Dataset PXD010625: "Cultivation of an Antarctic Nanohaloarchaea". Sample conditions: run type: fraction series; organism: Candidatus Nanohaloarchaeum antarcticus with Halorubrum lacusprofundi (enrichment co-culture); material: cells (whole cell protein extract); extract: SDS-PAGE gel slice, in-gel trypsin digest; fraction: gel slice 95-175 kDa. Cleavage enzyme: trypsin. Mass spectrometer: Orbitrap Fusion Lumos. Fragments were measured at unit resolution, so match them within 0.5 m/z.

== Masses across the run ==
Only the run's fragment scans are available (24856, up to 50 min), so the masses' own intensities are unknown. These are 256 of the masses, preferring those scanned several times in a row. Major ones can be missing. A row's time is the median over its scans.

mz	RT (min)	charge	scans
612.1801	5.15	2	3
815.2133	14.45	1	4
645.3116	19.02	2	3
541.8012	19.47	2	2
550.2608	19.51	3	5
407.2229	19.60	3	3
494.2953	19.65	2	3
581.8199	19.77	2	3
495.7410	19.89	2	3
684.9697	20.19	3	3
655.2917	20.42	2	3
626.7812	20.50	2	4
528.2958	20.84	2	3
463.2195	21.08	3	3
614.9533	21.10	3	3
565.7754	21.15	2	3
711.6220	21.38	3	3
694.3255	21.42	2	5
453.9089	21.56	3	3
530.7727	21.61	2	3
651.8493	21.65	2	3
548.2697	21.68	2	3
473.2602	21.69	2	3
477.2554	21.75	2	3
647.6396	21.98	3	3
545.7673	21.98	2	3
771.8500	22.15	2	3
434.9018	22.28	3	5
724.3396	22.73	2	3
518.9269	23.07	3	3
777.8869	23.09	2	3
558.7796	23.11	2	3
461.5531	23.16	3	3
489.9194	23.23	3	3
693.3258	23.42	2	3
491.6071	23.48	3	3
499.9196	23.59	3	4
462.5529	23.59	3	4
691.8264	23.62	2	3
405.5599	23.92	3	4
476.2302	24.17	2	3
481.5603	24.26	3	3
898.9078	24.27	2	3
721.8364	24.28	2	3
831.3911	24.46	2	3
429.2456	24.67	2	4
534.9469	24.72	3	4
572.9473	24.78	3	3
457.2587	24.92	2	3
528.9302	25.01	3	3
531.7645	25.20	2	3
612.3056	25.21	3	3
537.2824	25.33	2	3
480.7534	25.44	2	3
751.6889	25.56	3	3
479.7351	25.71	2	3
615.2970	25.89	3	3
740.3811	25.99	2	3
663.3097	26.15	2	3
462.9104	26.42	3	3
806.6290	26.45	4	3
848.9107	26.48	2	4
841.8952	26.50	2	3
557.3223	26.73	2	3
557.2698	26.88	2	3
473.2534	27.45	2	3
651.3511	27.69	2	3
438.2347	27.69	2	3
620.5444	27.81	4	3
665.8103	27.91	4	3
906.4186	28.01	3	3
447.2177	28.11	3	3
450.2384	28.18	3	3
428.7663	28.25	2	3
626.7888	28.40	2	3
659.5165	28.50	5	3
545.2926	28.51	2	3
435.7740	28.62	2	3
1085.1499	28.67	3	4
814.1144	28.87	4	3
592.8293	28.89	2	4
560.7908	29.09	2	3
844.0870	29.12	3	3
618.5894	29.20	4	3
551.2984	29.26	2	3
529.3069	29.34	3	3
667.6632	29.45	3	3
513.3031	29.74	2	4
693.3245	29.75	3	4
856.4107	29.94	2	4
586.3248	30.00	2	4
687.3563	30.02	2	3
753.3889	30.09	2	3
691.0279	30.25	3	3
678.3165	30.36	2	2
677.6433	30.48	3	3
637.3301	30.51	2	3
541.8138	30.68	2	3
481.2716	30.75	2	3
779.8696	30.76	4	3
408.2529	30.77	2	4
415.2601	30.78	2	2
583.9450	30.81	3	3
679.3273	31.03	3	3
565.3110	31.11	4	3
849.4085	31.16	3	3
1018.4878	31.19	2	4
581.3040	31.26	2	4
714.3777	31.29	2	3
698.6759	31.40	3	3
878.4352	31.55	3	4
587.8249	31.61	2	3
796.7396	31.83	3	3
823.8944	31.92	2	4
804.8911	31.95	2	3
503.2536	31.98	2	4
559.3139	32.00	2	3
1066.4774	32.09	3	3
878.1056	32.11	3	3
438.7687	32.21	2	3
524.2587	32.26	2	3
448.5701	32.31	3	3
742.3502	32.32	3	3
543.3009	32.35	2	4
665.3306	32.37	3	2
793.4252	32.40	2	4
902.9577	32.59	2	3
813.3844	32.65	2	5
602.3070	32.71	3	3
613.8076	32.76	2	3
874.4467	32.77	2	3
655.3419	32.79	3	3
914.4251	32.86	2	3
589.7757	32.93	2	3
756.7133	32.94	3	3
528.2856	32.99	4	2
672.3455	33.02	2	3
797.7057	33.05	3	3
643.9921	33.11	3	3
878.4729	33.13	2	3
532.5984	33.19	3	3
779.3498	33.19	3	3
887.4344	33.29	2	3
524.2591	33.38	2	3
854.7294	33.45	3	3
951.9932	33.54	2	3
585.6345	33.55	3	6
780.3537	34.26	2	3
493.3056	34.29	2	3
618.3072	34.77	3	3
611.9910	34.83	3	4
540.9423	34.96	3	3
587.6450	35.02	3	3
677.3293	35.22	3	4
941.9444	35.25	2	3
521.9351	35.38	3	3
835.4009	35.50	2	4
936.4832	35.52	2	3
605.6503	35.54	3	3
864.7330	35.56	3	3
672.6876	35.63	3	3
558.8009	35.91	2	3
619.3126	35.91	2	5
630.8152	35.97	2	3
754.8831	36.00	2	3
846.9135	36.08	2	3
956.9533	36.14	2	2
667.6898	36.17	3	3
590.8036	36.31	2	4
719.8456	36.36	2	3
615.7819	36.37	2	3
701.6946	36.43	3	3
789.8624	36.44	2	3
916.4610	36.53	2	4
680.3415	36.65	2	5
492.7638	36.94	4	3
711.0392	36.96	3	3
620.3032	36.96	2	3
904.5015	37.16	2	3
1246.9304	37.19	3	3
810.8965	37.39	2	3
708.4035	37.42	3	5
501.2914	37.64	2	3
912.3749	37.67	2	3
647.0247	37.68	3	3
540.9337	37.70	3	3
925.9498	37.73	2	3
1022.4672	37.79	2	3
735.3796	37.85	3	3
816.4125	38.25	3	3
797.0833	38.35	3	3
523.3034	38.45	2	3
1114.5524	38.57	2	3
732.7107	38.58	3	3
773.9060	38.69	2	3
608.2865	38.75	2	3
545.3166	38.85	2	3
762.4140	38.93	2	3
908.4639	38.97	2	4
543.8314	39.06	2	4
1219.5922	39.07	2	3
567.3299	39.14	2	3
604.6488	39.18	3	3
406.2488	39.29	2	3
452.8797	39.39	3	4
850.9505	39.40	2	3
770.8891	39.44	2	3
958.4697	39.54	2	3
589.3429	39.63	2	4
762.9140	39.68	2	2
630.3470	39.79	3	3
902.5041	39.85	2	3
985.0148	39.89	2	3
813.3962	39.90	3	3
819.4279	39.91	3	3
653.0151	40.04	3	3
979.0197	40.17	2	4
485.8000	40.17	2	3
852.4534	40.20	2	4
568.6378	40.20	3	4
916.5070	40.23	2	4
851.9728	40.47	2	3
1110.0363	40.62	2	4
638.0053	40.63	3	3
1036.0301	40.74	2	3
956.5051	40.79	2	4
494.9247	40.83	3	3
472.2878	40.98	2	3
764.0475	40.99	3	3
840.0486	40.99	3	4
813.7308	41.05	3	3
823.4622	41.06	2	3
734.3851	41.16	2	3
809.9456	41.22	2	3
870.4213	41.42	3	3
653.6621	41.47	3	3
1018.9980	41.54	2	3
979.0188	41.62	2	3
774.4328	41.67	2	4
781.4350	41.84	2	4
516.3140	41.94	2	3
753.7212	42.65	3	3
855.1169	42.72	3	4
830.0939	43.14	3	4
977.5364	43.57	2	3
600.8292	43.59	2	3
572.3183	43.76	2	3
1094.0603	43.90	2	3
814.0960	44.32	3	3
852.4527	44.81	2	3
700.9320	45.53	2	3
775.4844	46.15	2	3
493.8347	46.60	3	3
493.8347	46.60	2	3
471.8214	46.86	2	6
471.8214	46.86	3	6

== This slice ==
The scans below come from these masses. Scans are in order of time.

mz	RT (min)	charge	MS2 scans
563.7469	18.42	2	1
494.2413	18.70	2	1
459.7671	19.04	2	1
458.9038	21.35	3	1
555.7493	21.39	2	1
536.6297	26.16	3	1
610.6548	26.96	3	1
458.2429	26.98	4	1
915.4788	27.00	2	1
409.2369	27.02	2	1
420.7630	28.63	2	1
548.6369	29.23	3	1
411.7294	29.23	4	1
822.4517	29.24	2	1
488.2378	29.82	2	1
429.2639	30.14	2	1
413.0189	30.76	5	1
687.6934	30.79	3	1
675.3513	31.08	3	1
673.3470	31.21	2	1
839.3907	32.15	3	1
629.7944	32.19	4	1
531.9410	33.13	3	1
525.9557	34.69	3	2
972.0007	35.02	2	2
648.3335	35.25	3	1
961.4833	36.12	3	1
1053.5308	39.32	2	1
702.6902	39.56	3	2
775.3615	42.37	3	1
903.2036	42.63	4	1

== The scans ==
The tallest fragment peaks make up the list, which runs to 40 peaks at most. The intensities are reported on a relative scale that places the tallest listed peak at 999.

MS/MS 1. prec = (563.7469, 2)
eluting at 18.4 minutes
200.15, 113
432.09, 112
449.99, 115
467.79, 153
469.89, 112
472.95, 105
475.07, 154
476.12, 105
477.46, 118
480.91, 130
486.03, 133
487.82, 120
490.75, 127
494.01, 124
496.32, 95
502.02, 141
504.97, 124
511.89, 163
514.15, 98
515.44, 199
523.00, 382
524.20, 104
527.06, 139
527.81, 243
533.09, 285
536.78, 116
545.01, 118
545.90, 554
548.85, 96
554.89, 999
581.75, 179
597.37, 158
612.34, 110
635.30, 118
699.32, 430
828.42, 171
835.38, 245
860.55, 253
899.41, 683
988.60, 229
Interpretation: QVAESC(cam)M(ox)TGK (confidence 0.90)
Ion assignments: 200.15 = a(2), 515.44 = b(5), 554.89 = precursor-H2O^2, 612.34 = y(5), 699.32 = y(6), 828.42 = y(7), 899.41 = y(8)

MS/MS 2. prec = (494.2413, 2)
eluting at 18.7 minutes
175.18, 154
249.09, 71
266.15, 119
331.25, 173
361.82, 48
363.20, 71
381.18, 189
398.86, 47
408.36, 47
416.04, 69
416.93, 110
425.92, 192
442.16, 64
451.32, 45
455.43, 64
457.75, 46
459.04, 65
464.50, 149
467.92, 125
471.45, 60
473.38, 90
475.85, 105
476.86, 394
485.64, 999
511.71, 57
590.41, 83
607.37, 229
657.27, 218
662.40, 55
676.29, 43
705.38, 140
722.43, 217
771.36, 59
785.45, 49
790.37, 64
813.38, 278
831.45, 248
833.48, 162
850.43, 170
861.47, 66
Interpretation: HQDFERR (confidence 0.99)
Ion assignments: 175.18 = y(1), 249.09 = b(2)-NH3, 266.15 = b(2), 331.25 = y(2), 361.82 = y(5)^2, 363.20 = b(3)-H2O, 381.18 = b(3), 416.93 = y(6)-H2O^2, 425.92 = y(6)^2, 485.64 = precursor-H2O^2, 590.41 = y(4)-NH3, 607.37 = y(4), 657.27 = b(5), 705.38 = y(5)-NH3, 722.43 = y(5), 785.45 = a(6), 813.38 = b(6), 833.48 = y(6)-NH3, 850.43 = y(6)

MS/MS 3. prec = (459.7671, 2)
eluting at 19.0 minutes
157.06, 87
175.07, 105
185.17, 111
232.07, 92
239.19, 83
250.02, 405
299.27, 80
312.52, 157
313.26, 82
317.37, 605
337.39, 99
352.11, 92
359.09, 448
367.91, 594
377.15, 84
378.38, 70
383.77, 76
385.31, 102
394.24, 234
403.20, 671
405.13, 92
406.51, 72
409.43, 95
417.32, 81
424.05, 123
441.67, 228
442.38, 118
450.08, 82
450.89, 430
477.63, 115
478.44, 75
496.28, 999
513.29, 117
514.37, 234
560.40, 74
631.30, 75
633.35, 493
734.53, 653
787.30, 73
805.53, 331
Interpretation: IATHHALR (confidence 0.99)
Ion assignments: 157.06 = y(1)-H2O or a(2), 175.07 = y(1), 185.17 = b(2), 317.37 = y(5)^2, 359.09 = y(3), 367.91 = y(6)^2, 394.24 = y(7)-H2O^2, 403.20 = y(7)^2, 405.13 = b(4)-H2O, 450.89 = precursor-H2O^2, 496.28 = y(4), 560.40 = b(5), 631.30 = b(6), 633.35 = y(5), 734.53 = y(6), 787.30 = y(7)-H2O, 805.53 = y(7)

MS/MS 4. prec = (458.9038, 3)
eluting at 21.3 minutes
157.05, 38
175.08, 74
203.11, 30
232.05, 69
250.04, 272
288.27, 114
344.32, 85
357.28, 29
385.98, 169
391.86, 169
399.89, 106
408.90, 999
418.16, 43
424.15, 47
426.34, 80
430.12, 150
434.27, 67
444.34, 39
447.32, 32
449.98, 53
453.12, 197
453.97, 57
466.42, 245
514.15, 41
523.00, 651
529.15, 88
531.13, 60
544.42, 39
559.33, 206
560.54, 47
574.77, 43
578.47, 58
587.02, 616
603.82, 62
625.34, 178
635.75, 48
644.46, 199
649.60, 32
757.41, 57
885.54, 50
Interpretation: SDKLDERNEIR (confidence 0.99)
Ion assignments: 203.11 = b(2), 288.27 = y(2), 344.32 = y(5)^2, 391.86 = y(9)^3, 399.89 = y(6)-H2O^2, 408.90 = y(6)^2, 426.34 = b(4)-H2O, 430.12 = y(10)^3, 444.34 = b(4), 453.12 = precursor-H2O^3, 466.42 = y(7)^2, 523.00 = y(8)^2, 544.42 = b(9)^2, 559.33 = b(5), 587.02 = y(9)^2, 644.46 = y(10)^2

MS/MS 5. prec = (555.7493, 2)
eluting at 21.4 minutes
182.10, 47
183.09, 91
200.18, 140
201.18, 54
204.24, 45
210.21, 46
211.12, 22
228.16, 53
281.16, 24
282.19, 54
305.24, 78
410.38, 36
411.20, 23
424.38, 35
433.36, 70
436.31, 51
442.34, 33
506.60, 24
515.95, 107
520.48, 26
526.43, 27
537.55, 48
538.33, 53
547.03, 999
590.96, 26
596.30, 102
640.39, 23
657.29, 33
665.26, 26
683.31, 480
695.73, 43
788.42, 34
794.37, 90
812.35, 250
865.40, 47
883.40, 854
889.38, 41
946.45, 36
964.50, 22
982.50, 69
Relative to scan 1, the neutral mass is about 16.00 Da lighter. Moved by the same mass: scan 1's y(5) to 596.30, y(6) to 683.31, y(7) to 812.35, y(8) to 883.40.
Interpretation: QVAESC(cam)MTGK (confidence 0.99)
Ion assignments: 200.18 = a(2), 204.24 = y(2), 210.21 = b(2)-H2O, 228.16 = b(2), 281.16 = b(3)-H2O, 282.19 = b(3)-NH3, 305.24 = y(3), 410.38 = b(4)-H2O, 436.31 = y(4), 442.34 = y(8)^2, 547.03 = precursor-H2O^2, 596.30 = y(5), 657.29 = b(6)-H2O, 665.26 = y(6)-H2O, 683.31 = y(6), 788.42 = b(7)-H2O, 794.37 = y(7)-H2O, 812.35 = y(7), 865.40 = y(8)-H2O, 883.40 = y(8), 889.38 = b(8)-H2O, 946.45 = b(9)-H2O, 982.50 = y(9)

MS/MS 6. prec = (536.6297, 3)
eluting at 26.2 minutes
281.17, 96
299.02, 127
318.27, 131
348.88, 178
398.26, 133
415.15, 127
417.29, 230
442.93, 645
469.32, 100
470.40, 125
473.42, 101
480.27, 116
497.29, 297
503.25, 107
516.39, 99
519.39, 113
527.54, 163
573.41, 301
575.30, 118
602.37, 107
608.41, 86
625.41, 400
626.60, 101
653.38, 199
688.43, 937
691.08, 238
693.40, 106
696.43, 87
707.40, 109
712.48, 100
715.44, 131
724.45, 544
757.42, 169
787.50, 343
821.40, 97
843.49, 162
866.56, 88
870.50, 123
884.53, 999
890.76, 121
Interpretation: VKPGENVPVDGVVGGGK (confidence 0.99)
Ion assignments: 318.27 = y(4), 417.29 = y(5), 442.93 = y(10)^2, 516.39 = y(6), 573.41 = y(7), 625.41 = b(6), 626.60 = b(6)+i, 688.43 = y(8), 691.08 = y(15)^2, 696.43 = a(7), 707.40 = b(7)-NH3, 724.45 = b(7), 787.50 = y(9), 866.56 = y(10)-H2O, 884.53 = y(10)

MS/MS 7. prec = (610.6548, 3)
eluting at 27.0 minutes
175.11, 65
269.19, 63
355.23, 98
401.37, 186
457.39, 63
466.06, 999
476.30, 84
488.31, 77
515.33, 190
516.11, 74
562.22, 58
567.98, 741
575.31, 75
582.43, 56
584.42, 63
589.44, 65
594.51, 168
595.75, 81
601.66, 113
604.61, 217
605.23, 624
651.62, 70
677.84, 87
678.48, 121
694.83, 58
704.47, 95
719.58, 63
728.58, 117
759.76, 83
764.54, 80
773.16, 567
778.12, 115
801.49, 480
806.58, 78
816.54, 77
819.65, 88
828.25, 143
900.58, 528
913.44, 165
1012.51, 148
Interpretation: ERPFREDVPVETVTR (confidence 0.99)
Ion assignments: 175.11 = y(1), 269.19 = b(2)-NH3, 355.23 = a(3), 401.37 = y(7)^2, 466.06 = b(7)^2, 476.30 = y(4), 515.33 = b(8)^2, 567.98 = y(14)^3, 677.84 = b(11)^2, 704.47 = y(6), 719.58 = b(12)-H2O^2, 728.58 = b(12)^2, 773.16 = y(13)^2, 778.12 = b(13)^2, 801.49 = y(7), 819.65 = b(14)-H2O^2, 828.25 = b(14)^2, 900.58 = y(8), 913.44 = b(7)-NH3, 1012.51 = b(8)-NH3

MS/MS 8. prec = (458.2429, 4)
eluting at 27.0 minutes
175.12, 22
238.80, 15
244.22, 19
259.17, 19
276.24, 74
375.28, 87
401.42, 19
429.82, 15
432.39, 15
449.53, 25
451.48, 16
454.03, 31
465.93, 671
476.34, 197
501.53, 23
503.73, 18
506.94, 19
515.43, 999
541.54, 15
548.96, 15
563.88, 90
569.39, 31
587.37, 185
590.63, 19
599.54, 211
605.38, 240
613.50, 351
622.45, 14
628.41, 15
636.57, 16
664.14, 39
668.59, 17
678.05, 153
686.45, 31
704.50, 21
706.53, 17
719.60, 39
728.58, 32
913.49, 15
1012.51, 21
Same neutral mass as scan 7, in a different charge state and at about the same time. Shared peaks include scan 7's b(7)^2, b(8)^2, b(11)^2, b(12)^2, y(1), y(4) and y(6).
Interpretation: ERPFREDVPVETVTR (confidence 0.99)
Ion assignments: 175.12 = y(1), 276.24 = y(2), 375.28 = y(3), 454.03 = precursor-H2O^4, 465.93 = b(7)^2, 476.34 = y(4), 515.43 = b(8)^2, 563.88 = b(9)^2 or y(10)-H2O^2, 587.37 = y(5)-H2O, 605.38 = y(5), 613.50 = b(10)^2, 678.05 = b(11)^2, 704.50 = y(6), 719.60 = b(12)-H2O^2, 728.58 = b(12)^2, 1012.51 = b(8)-NH3

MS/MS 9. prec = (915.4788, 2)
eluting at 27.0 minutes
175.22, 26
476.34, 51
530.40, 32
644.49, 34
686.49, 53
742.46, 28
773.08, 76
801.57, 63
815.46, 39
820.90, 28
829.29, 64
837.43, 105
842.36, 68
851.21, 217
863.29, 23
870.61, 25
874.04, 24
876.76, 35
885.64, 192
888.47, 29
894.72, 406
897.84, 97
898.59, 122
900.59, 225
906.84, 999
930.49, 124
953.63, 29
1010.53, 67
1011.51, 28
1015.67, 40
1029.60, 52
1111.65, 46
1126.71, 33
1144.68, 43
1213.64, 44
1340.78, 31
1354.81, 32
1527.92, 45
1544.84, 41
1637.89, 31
The same neutral mass as scan 7, in a different charge state and at about the same time. Recurring here: scan 7's y(1), y(4), y(7), y(8) and y(13)^2.
Interpretation: ERPFREDVPVETVTR (confidence 0.99)
Ion assignments: 175.22 = y(1), 476.34 = y(4), 530.40 = b(4), 773.08 = y(13)^2, 801.57 = y(7), 815.46 = b(6), 851.21 = y(14)^2, 900.59 = y(8), 906.84 = precursor-H2O^2, 930.49 = b(7), 1015.67 = y(9), 1029.60 = b(8), 1144.68 = y(10), 1354.81 = b(11), 1527.92 = y(13)-NH3, 1544.84 = y(13), 1637.89 = b(14)-H2O

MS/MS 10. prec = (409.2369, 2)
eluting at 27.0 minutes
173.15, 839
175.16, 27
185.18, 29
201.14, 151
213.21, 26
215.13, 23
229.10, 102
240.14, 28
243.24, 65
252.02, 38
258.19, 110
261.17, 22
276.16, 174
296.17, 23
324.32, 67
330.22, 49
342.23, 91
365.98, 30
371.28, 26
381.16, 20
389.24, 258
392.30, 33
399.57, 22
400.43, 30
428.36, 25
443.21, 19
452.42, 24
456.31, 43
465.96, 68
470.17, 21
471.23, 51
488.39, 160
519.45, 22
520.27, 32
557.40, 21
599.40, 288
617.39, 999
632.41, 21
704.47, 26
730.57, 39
Interpretation: SIEVLEK (confidence 0.85) or none of these (confidence 0.15)
Ion assignments: 173.15 = a(2), 201.14 = b(2), 258.19 = y(2)-H2O, 276.16 = y(2), 330.22 = b(3), 371.28 = y(3)-H2O, 389.24 = y(3), 471.23 = y(4)-NH3, 488.39 = y(4), 599.40 = y(5)-H2O, 617.39 = y(5), 730.57 = y(6)

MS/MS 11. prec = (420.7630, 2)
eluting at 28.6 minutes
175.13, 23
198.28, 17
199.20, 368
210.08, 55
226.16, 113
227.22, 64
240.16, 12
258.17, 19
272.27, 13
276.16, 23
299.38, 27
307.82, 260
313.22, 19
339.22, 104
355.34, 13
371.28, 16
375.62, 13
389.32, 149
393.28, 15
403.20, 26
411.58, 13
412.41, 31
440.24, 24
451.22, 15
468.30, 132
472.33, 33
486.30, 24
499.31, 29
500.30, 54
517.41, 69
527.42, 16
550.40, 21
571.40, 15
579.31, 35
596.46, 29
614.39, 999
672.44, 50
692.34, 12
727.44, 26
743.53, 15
Interpretation: LIPQLEK (confidence 0.90)
Ion assignments: 199.20 = a(2), 227.22 = b(2), 276.16 = y(2), 307.82 = y(5)^2, 389.32 = y(3), 499.31 = y(4)-H2O, 500.30 = y(4)-NH3, 517.41 = y(4), 596.46 = y(5)-H2O, 614.39 = y(5), 727.44 = y(6)

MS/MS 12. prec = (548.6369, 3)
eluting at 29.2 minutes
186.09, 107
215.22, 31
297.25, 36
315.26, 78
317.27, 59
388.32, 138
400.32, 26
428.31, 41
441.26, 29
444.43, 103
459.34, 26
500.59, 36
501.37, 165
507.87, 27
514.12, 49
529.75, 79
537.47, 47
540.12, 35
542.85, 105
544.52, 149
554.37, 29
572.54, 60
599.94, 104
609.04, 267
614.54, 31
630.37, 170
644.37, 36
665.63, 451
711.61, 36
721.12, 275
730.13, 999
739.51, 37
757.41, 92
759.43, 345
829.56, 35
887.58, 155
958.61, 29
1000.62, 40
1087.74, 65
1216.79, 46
Interpretation: GKEIESLKEELAAAR (confidence 0.99)
Ion assignments: 186.09 = b(2), 297.25 = b(3)-H2O, 315.26 = b(3), 317.27 = y(3), 388.32 = y(4), 428.31 = b(4), 444.43 = y(8)^2, 501.37 = y(5), 507.87 = b(9)^2, 529.75 = y(14)^3, 542.85 = precursor-H2O^3, 544.52 = y(10)^2, 572.54 = b(10)^2, 599.94 = y(11)-H2O^2, 609.04 = y(11)^2, 630.37 = y(6), 644.37 = b(6), 665.63 = y(12)^2, 721.12 = y(13)-H2O^2, 730.13 = y(13)^2, 739.51 = b(7)-H2O, 757.41 = b(7), 759.43 = y(7), 887.58 = y(8), 1000.62 = y(9), 1087.74 = y(10), 1216.79 = y(11)

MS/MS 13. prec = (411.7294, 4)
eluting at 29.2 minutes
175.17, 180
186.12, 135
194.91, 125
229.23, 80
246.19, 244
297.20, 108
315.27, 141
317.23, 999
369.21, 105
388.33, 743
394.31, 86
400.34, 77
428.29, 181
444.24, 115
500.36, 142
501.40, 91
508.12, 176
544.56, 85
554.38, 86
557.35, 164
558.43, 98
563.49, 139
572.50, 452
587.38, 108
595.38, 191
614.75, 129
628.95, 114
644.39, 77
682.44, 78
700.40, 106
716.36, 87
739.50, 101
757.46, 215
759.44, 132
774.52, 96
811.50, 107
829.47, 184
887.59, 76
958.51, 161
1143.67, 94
Same neutral mass as scan 12, in a different charge state and at about the same time. Recurring here: that scan's b(9)^2, b(10)^2, y(3), y(4), y(5), y(7), y(8) and y(10)^2.
Interpretation: GKEIESLKEELAAAR (confidence 0.99)
Ion assignments: 175.17 = y(1), 186.12 = b(2), 194.91 = y(4)^2, 229.23 = y(2)-NH3, 246.19 = y(2), 297.20 = b(3)-H2O, 315.27 = b(3), 317.23 = y(3), 388.33 = y(4), 400.34 = a(4), 428.29 = b(4), 444.24 = y(8)^2 or y(12)^3, 501.40 = y(5), 508.12 = b(9)^2, 544.56 = y(10)^2, 557.35 = b(5), 563.49 = b(10)-H2O^2, 572.50 = b(10)^2, 628.95 = b(11)^2, 644.39 = b(6), 757.46 = b(7), 759.44 = y(7), 887.59 = y(8), 1143.67 = b(10)

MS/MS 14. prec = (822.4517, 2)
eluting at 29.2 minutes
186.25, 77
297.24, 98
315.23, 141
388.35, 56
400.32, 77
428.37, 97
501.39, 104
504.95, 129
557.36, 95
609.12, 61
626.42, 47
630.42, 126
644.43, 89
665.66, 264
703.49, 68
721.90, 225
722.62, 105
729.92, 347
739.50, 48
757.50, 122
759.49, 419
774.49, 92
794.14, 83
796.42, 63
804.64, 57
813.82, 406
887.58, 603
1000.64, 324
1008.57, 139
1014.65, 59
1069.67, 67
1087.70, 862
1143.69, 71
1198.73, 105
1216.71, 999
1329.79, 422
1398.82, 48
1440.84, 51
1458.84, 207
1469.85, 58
The same neutral mass as scan 12, in a different charge state and at about the same time. The peaks in common include scan 12's y(7), y(8), y(9), y(10), y(11), y(11)^2, y(12)^2 and y(13)^2.
Interpretation: GKEIESLKEELAAAR (confidence 0.99)
Ion assignments: 186.25 = b(2), 297.24 = b(3)-H2O, 315.23 = b(3), 388.35 = y(4), 400.32 = a(4), 428.37 = b(4), 501.39 = y(5), 557.36 = b(5), 609.12 = y(11)^2, 626.42 = b(6)-H2O, 630.42 = y(6), 644.43 = b(6), 665.66 = y(12)^2, 729.92 = y(13)^2, 739.50 = b(7)-H2O, 757.50 = b(7), 759.49 = y(7), 794.14 = y(14)^2, 813.82 = precursor-H2O^2, 887.58 = y(8), 1000.64 = y(9), 1014.65 = b(9), 1069.67 = y(10)-H2O, 1087.70 = y(10), 1143.69 = b(10), 1198.73 = y(11)-H2O, 1216.71 = y(11), 1329.79 = y(12), 1398.82 = b(13), 1440.84 = y(13)-H2O, 1458.84 = y(13), 1469.85 = b(14)

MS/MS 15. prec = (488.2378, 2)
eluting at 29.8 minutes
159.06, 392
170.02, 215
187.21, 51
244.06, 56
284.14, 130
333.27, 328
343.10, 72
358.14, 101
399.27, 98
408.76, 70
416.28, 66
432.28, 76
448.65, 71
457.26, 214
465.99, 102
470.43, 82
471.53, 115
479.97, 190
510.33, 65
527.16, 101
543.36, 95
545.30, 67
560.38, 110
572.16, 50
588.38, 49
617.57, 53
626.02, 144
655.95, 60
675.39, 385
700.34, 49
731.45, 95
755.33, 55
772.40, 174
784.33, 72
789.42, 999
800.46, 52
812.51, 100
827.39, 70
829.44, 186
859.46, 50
Interpretation: WNDQVWK (confidence 0.99)
Ion assignments: 284.14 = b(2)-NH3, 333.27 = y(2), 399.27 = b(3)-NH3, 416.28 = b(3), 432.28 = y(3), 527.16 = b(4)-NH3, 543.36 = y(4)-NH3, 560.38 = y(4), 675.39 = y(5), 772.40 = y(6)-NH3, 789.42 = y(6), 829.44 = b(6)

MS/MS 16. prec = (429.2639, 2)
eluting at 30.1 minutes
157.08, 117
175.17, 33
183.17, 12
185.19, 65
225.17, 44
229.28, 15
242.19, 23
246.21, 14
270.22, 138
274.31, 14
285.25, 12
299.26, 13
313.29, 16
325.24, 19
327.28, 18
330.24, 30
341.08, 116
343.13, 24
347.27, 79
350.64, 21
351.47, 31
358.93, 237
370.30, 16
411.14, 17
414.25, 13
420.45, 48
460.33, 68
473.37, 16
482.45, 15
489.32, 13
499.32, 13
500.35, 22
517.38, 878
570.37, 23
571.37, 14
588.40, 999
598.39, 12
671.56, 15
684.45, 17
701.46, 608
Interpretation: GVLAGLTAR (confidence 0.99)
Ion assignments: 157.08 = b(2), 175.17 = y(1), 242.19 = a(3), 270.22 = b(3), 330.24 = y(3)-NH3, 341.08 = b(4), 347.27 = y(3), 351.47 = y(7)^2, 420.45 = precursor-H2O^2, 460.33 = y(4), 500.35 = y(5)-NH3, 517.38 = y(5), 570.37 = y(6)-H2O, 588.40 = y(6), 701.46 = y(7)

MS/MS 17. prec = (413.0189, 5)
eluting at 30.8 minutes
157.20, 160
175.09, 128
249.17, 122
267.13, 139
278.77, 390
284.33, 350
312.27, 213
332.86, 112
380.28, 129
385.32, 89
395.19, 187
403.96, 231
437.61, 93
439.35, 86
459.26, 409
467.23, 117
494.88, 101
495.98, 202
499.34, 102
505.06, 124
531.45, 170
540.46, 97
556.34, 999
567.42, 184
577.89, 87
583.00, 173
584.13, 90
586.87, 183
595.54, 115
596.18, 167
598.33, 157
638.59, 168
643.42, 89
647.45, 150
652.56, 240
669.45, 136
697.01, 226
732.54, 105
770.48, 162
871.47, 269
Interpretation: no confident match

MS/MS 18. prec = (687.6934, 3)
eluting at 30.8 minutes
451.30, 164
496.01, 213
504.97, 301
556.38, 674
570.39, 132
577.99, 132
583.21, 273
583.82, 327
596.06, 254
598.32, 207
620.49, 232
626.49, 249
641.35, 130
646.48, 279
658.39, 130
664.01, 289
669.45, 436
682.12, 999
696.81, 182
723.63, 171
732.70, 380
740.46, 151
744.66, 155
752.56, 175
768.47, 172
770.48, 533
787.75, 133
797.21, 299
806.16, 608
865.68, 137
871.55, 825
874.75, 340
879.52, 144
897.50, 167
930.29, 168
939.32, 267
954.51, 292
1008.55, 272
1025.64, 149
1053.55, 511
Interpretation: none found

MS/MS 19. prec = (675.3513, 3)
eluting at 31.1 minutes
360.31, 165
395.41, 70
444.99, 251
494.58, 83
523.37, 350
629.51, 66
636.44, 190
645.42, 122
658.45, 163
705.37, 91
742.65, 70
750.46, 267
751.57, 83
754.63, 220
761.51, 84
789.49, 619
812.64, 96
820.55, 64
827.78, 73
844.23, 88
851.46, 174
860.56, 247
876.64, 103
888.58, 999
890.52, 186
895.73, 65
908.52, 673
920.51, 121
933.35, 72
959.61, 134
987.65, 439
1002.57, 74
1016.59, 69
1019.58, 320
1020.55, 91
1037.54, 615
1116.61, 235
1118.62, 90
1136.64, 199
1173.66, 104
Interpretation: AYARPVMVVEGTNLYGQR (confidence 0.99)
Ion assignments: 360.31 = y(3), 395.41 = b(7)^2, 444.99 = b(8)^2, 494.58 = b(9)^2, 523.37 = y(4), 636.44 = y(5), 658.45 = b(6), 742.65 = b(14)-H2O^2, 750.46 = y(6), 761.51 = a(7), 789.49 = b(7), 851.46 = y(7), 888.58 = b(8), 890.52 = y(8)-H2O, 895.73 = y(16)^2, 908.52 = y(8), 987.65 = b(9), 1037.54 = y(9), 1116.61 = b(10), 1118.62 = y(10)-H2O, 1136.64 = y(10), 1173.66 = b(11)

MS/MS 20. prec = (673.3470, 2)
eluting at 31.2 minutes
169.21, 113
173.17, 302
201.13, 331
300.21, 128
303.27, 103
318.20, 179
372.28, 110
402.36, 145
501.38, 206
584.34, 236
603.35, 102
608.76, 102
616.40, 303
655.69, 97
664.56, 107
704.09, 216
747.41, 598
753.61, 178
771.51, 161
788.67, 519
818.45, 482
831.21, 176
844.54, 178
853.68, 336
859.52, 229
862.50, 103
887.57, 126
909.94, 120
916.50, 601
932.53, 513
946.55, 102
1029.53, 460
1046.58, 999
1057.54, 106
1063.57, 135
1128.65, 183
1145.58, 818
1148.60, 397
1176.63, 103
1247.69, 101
Interpretation: TVVNNAMDVVAGR (confidence 0.99)
Ion assignments: 173.17 = a(2), 201.13 = b(2), 300.21 = b(3), 303.27 = y(3), 402.36 = y(4), 501.38 = y(5), 616.40 = y(6), 664.56 = precursor-H2O^2, 747.41 = y(7), 818.45 = y(8), 932.53 = y(9), 1029.53 = y(10)-NH3, 1046.58 = y(10), 1128.65 = y(11)-NH3, 1145.58 = y(11)

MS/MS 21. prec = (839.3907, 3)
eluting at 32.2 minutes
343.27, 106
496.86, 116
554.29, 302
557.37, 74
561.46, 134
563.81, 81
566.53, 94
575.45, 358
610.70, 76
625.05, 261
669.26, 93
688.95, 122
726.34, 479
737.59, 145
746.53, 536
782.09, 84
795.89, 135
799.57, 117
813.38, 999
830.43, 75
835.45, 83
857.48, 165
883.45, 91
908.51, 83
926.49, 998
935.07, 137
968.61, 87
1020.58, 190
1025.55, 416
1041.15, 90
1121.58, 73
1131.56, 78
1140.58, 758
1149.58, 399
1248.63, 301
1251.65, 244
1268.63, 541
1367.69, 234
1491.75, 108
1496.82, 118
Interpretation: HEKPTTYYEVQDVLSGDYSER (confidence 0.99)
Ion assignments: 554.29 = y(4), 575.45 = b(9)^2, 625.05 = b(10)^2, 669.26 = y(5), 688.95 = b(11)^2, 726.34 = y(6), 737.59 = b(12)-H2O^2, 746.53 = b(12)^2, 795.89 = b(13)^2, 813.38 = y(7), 830.43 = y(14)^2, 857.48 = b(7), 908.51 = y(8)-H2O, 926.49 = y(8), 1020.58 = b(8), 1025.55 = y(9), 1121.58 = a(9), 1131.56 = b(9)-H2O, 1140.58 = y(10), 1149.58 = b(9), 1248.63 = b(10), 1251.65 = y(11)-NH3, 1268.63 = y(11), 1367.69 = y(12), 1491.75 = b(12), 1496.82 = y(13)

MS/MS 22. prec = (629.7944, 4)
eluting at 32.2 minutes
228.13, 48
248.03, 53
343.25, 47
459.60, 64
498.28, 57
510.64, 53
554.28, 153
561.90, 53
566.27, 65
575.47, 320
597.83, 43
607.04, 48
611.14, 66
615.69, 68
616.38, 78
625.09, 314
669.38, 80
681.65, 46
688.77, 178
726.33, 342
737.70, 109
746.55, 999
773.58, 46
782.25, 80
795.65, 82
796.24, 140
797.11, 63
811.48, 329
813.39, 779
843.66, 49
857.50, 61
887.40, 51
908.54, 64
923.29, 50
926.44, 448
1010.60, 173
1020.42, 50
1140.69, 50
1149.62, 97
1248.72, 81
The same neutral mass as scan 21, in a different charge state and at about the same time. Recurring here: that scan's b(12)^2, b(13)^2, y(4), y(5), y(6), y(7), y(8) and y(10).
Interpretation: HEKPTTYYEVQDVLSGDYSER (confidence 0.99)
Ion assignments: 554.28 = y(4), 561.90 = y(10)-H2O^2, 575.47 = b(9)^2, 625.09 = b(10)^2, 669.38 = y(5), 688.77 = b(11)^2, 726.33 = y(6), 737.70 = b(12)-H2O^2, 746.55 = b(12)^2, 796.24 = b(13)^2, 813.39 = y(7), 843.66 = b(14)-H2O^2, 857.50 = b(7), 908.54 = y(8)-H2O, 926.44 = y(8), 1020.42 = b(8), 1140.69 = y(10), 1149.62 = b(9), 1248.72 = b(10)

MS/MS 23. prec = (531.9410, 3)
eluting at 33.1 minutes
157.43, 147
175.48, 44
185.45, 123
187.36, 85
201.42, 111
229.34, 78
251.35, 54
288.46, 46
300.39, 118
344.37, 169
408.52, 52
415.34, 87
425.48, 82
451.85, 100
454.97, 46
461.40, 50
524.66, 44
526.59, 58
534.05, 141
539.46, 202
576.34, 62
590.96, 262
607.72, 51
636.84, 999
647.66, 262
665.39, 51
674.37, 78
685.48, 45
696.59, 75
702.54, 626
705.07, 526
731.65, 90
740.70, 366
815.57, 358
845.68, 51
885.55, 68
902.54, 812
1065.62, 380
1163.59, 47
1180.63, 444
Interpretation: LADLDYSIYNHLR isolated at M+1 (confidence 0.99)
Ion assignments: 157.43 = a(2) or y(1)-H2O, 175.48 = y(1), 185.45 = b(2), 288.46 = y(2), 300.39 = b(3), 425.48 = y(3), 451.85 = y(7)^2, 524.66 = y(8)-H2O^2, 539.46 = y(4), 590.96 = y(9)^2, 647.66 = y(10)^2, 685.48 = y(5)-NH3, 702.54 = y(5), 705.07 = y(11)^2, 731.65 = y(12)-H2O^2, 740.70 = y(12)^2, 815.57 = y(6), 885.55 = y(7)-NH3, 902.54 = y(7), 1065.62 = y(8), 1163.59 = y(9)-NH3, 1180.63 = y(9)

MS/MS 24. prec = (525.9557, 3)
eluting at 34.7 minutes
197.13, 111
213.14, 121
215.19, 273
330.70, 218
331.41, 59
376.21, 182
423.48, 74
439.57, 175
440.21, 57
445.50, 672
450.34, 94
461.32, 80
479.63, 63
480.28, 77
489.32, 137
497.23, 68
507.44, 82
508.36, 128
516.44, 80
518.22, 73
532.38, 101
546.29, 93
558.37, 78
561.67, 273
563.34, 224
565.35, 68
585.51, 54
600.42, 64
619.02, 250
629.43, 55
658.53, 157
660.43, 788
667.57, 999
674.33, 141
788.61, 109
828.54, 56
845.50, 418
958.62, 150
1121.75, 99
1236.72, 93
Interpretation: ELPDYLGQPLFRK (confidence 0.99)
Ion assignments: 215.19 = a(2), 330.70 = y(5)^2, 423.48 = y(7)^2, 445.50 = y(11)^3, 450.34 = y(3), 480.28 = y(8)^2, 507.44 = b(9)^2, 546.29 = y(4)-NH3, 561.67 = y(9)^2, 563.34 = y(4), 600.42 = b(5)-H2O, 619.02 = y(10)^2, 658.53 = y(11)-H2O^2, 660.43 = y(5), 667.57 = y(11)^2, 788.61 = y(6), 828.54 = y(7)-NH3, 845.50 = y(7), 958.62 = y(8), 1121.75 = y(9), 1236.72 = y(10)

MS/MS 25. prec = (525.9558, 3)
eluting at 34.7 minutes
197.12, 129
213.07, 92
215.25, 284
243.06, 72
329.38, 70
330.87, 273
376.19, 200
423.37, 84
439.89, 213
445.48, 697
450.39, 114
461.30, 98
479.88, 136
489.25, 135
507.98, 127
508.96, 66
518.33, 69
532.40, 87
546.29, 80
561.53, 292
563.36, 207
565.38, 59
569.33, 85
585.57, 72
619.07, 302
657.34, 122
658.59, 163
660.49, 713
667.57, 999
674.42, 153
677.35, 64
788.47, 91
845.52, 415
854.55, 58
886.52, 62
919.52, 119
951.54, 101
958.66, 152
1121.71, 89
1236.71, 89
Same precursor as scan 24 and at about the same time. Recurring here: scan 24's y(8), y(8)^2, y(9), y(9)^2, y(10), y(10)^2, y(11)^2 and y(11)^3.
Interpretation: ELPDYLGQPLFRK (confidence 0.99)
Ion assignments: 215.25 = a(2), 243.06 = b(2), 330.87 = y(5)^2, 423.37 = y(7)^2, 445.48 = y(11)^3, 450.39 = y(3), 479.88 = y(8)^2, 546.29 = y(4)-NH3, 561.53 = y(9)^2, 563.36 = y(4), 619.07 = y(10)^2, 658.59 = y(11)-H2O^2, 660.49 = y(5), 667.57 = y(11)^2, 788.47 = b(7) or y(6), 845.52 = y(7), 958.66 = y(8), 1121.71 = y(9), 1236.71 = y(10)

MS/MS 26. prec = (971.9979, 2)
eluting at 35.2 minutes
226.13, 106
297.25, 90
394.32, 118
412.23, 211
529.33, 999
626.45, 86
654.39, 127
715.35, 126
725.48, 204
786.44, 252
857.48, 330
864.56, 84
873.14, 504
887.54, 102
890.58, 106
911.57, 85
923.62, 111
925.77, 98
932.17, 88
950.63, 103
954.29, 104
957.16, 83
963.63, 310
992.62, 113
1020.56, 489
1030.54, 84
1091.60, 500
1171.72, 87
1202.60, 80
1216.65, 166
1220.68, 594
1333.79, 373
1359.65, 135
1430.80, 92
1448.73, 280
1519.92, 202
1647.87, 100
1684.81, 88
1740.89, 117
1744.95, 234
Interpretation: VVPGAADLEAYAAADPSGLR (confidence 0.99)
Ion assignments: 529.33 = y(5), 626.45 = y(6)-H2O, 715.35 = y(7), 786.44 = y(8), 857.48 = y(9), 873.14 = y(18)^2, 923.62 = b(10), 1020.56 = y(10), 1091.60 = y(11), 1202.60 = y(12)-H2O, 1220.68 = y(12), 1333.79 = y(13), 1430.80 = y(14)-H2O, 1448.73 = y(14), 1519.92 = y(15), 1647.87 = y(17), 1740.89 = a(19), 1744.95 = y(18)

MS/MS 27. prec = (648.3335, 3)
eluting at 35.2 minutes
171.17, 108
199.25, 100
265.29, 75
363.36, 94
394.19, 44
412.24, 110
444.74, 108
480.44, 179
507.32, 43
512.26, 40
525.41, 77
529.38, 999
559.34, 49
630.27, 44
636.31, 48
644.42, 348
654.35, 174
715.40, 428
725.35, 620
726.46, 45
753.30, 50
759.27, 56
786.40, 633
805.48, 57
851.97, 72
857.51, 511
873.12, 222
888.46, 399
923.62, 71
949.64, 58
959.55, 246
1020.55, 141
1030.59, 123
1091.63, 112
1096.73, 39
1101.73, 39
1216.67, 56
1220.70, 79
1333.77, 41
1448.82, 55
The same neutral mass as scan 26, at another charge and at about the same time. The peaks in common include scan 26's y(8), y(9), y(10), y(11), y(12), y(13), y(14) and y(18)^2.
Interpretation: VVPGAADLEAYAAADPSGLR (confidence 0.99)
Ion assignments: 171.17 = a(2), 199.25 = b(2), 265.29 = y(5)^2, 512.26 = y(5)-NH3, 529.38 = y(5), 644.42 = y(6), 715.40 = y(7), 725.35 = y(14)^2, 786.40 = y(8), 857.51 = y(9), 873.12 = y(18)^2, 923.62 = b(10), 1020.55 = y(10), 1091.63 = y(11), 1220.70 = y(12), 1333.77 = y(13), 1448.82 = y(14)

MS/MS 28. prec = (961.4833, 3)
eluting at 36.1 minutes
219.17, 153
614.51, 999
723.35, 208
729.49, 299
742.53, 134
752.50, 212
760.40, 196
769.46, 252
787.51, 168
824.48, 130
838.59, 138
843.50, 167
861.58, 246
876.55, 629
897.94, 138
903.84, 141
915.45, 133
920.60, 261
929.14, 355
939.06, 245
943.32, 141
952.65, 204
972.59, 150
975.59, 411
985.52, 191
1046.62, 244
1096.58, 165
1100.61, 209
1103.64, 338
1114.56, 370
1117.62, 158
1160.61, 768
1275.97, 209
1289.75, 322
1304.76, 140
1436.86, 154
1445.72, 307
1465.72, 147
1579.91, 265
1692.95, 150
Interpretation: FALPTKGQQESEEFEGGAVFDPITGVK isolated at M+1 (confidence 0.99)
Ion assignments: 219.17 = b(2), 614.51 = y(6), 723.35 = b(13)^2, 729.49 = y(7), 843.50 = b(8), 861.58 = b(15)^2, 876.55 = y(8), 975.59 = y(9), 1046.62 = y(10), 1100.61 = b(10), 1103.64 = y(11), 1160.61 = y(12), 1275.97 = y(24)^2, 1289.75 = y(13), 1436.86 = y(14), 1445.72 = b(13)

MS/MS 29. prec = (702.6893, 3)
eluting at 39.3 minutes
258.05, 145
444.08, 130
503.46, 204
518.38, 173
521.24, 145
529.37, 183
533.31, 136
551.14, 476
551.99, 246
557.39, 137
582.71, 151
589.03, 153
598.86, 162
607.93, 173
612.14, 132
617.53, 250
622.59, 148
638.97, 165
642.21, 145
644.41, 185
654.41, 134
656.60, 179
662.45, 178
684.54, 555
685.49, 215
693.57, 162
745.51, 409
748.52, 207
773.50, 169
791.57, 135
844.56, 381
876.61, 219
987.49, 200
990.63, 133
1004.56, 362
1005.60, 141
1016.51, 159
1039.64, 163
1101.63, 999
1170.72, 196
Interpretation: FGLEGAESLTPC(cam)VSELIQR (confidence 0.90)
Ion assignments: 503.46 = b(10)^2, 529.37 = y(4), 557.39 = b(6)-H2O, 745.51 = y(6), 844.56 = y(7), 987.49 = b(10)-H2O or y(8)-NH3, 1004.56 = y(8), 1101.63 = y(9)

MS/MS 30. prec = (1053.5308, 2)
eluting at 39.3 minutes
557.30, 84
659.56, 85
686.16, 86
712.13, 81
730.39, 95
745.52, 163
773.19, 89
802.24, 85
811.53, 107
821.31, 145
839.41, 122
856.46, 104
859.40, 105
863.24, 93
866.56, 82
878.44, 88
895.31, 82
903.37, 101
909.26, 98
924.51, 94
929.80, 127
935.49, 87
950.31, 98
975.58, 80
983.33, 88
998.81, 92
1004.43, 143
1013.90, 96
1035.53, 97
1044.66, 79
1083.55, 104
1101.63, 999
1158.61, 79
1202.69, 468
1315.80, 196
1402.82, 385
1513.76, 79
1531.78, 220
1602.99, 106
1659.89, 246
Interpretation: FGLEGAESLTPC(cam)VSELIQR (confidence 0.99)
Ion assignments: 557.30 = b(6)-H2O, 745.52 = y(6), 802.24 = y(14)^2, 895.31 = y(16)^2, 1044.66 = precursor-H2O^2, 1083.55 = y(9)-H2O, 1101.63 = y(9), 1202.69 = y(10), 1315.80 = y(11), 1402.82 = y(12), 1513.76 = y(13)-H2O, 1531.78 = y(13), 1602.99 = y(14), 1659.89 = y(15)

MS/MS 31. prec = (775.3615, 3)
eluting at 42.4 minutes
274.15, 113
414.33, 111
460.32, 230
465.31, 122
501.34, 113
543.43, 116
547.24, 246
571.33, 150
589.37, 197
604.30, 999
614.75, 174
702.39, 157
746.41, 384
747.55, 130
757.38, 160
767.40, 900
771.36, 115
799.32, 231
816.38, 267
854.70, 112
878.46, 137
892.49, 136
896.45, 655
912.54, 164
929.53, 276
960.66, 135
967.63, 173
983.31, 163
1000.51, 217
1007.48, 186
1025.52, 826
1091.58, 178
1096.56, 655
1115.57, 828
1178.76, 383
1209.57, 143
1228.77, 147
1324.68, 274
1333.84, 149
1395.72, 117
Interpretation: MGADDVLNLADLAEEYGSGEVR (confidence 0.99)
Ion assignments: 274.15 = y(2), 460.32 = y(4), 465.31 = b(9)^2, 547.24 = y(5), 571.33 = b(6)-H2O, 589.37 = b(6), 604.30 = y(6), 614.75 = b(12)^2, 702.39 = b(7), 767.40 = y(7), 799.32 = b(8)-NH3, 816.38 = b(8), 878.46 = y(8)-H2O, 896.45 = y(8), 912.54 = b(9)-NH3, 929.53 = b(9), 1000.51 = b(10), 1007.48 = y(9)-H2O, 1025.52 = y(9), 1096.56 = y(10), 1115.57 = b(11), 1209.57 = y(11), 1228.77 = b(12), 1324.68 = y(12), 1395.72 = y(13)

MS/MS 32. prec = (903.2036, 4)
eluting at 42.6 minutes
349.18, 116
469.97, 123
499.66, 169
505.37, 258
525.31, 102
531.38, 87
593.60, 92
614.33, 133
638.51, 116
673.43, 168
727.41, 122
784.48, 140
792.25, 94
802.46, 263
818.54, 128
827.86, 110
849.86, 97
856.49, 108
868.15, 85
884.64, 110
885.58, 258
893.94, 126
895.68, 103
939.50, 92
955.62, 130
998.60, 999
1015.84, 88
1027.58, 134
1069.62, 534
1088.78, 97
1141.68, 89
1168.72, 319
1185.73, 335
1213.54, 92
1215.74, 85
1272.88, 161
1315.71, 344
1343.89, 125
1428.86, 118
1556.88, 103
Interpretation: SVPTDNADLGATALDSEPEVAQLFVAPVEGAGLAER (confidence 0.90)
Ion assignments: 614.33 = b(6), 673.43 = y(7), 784.48 = y(8)-H2O, 802.46 = y(8), 998.60 = y(10), 1027.58 = b(21)^2, 1069.62 = y(11), 1168.72 = y(12), 1213.54 = b(13), 1315.71 = y(13), 1428.86 = y(14), 1556.88 = y(15)

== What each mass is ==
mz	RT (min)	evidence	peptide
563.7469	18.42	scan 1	QVAESC(cam)M(ox)TGK
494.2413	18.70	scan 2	HQDFERR
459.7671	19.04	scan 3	IATHHALR
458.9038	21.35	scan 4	SDKLDERNEIR
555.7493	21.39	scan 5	QVAESC(cam)MTGK
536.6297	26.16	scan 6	VKPGENVPVDGVVGGGK
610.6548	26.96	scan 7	ERPFREDVPVETVTR
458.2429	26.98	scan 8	ERPFREDVPVETVTR
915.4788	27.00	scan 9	ERPFREDVPVETVTR
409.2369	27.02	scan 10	SIEVLEK
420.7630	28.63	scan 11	LIPQLEK
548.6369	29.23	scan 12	GKEIESLKEELAAAR
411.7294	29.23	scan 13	GKEIESLKEELAAAR
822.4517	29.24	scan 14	GKEIESLKEELAAAR
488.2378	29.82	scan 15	WNDQVWK
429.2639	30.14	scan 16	GVLAGLTAR
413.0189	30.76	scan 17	unlabelled
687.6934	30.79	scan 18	unlabelled
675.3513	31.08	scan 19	AYARPVMVVEGTNLYGQR
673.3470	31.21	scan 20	TVVNNAMDVVAGR
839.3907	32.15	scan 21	HEKPTTYYEVQDVLSGDYSER
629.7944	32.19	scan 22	HEKPTTYYEVQDVLSGDYSER
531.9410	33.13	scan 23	LADLDYSIYNHLR isolated at M+1
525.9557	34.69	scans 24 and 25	ELPDYLGQPLFRK
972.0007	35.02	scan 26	VVPGAADLEAYAAADPSGLR
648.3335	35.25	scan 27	VVPGAADLEAYAAADPSGLR
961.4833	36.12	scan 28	FALPTKGQQESEEFEGGAVFDPITGVK isolated at M+1
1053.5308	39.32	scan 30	FGLEGAESLTPC(cam)VSELIQR
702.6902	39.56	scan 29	FGLEGAESLTPC(cam)VSELIQR
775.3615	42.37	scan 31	MGADDVLNLADLAEEYGSGEVR
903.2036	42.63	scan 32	SVPTDNADLGATALDSEPEVAQLFVAPVEGAGLAER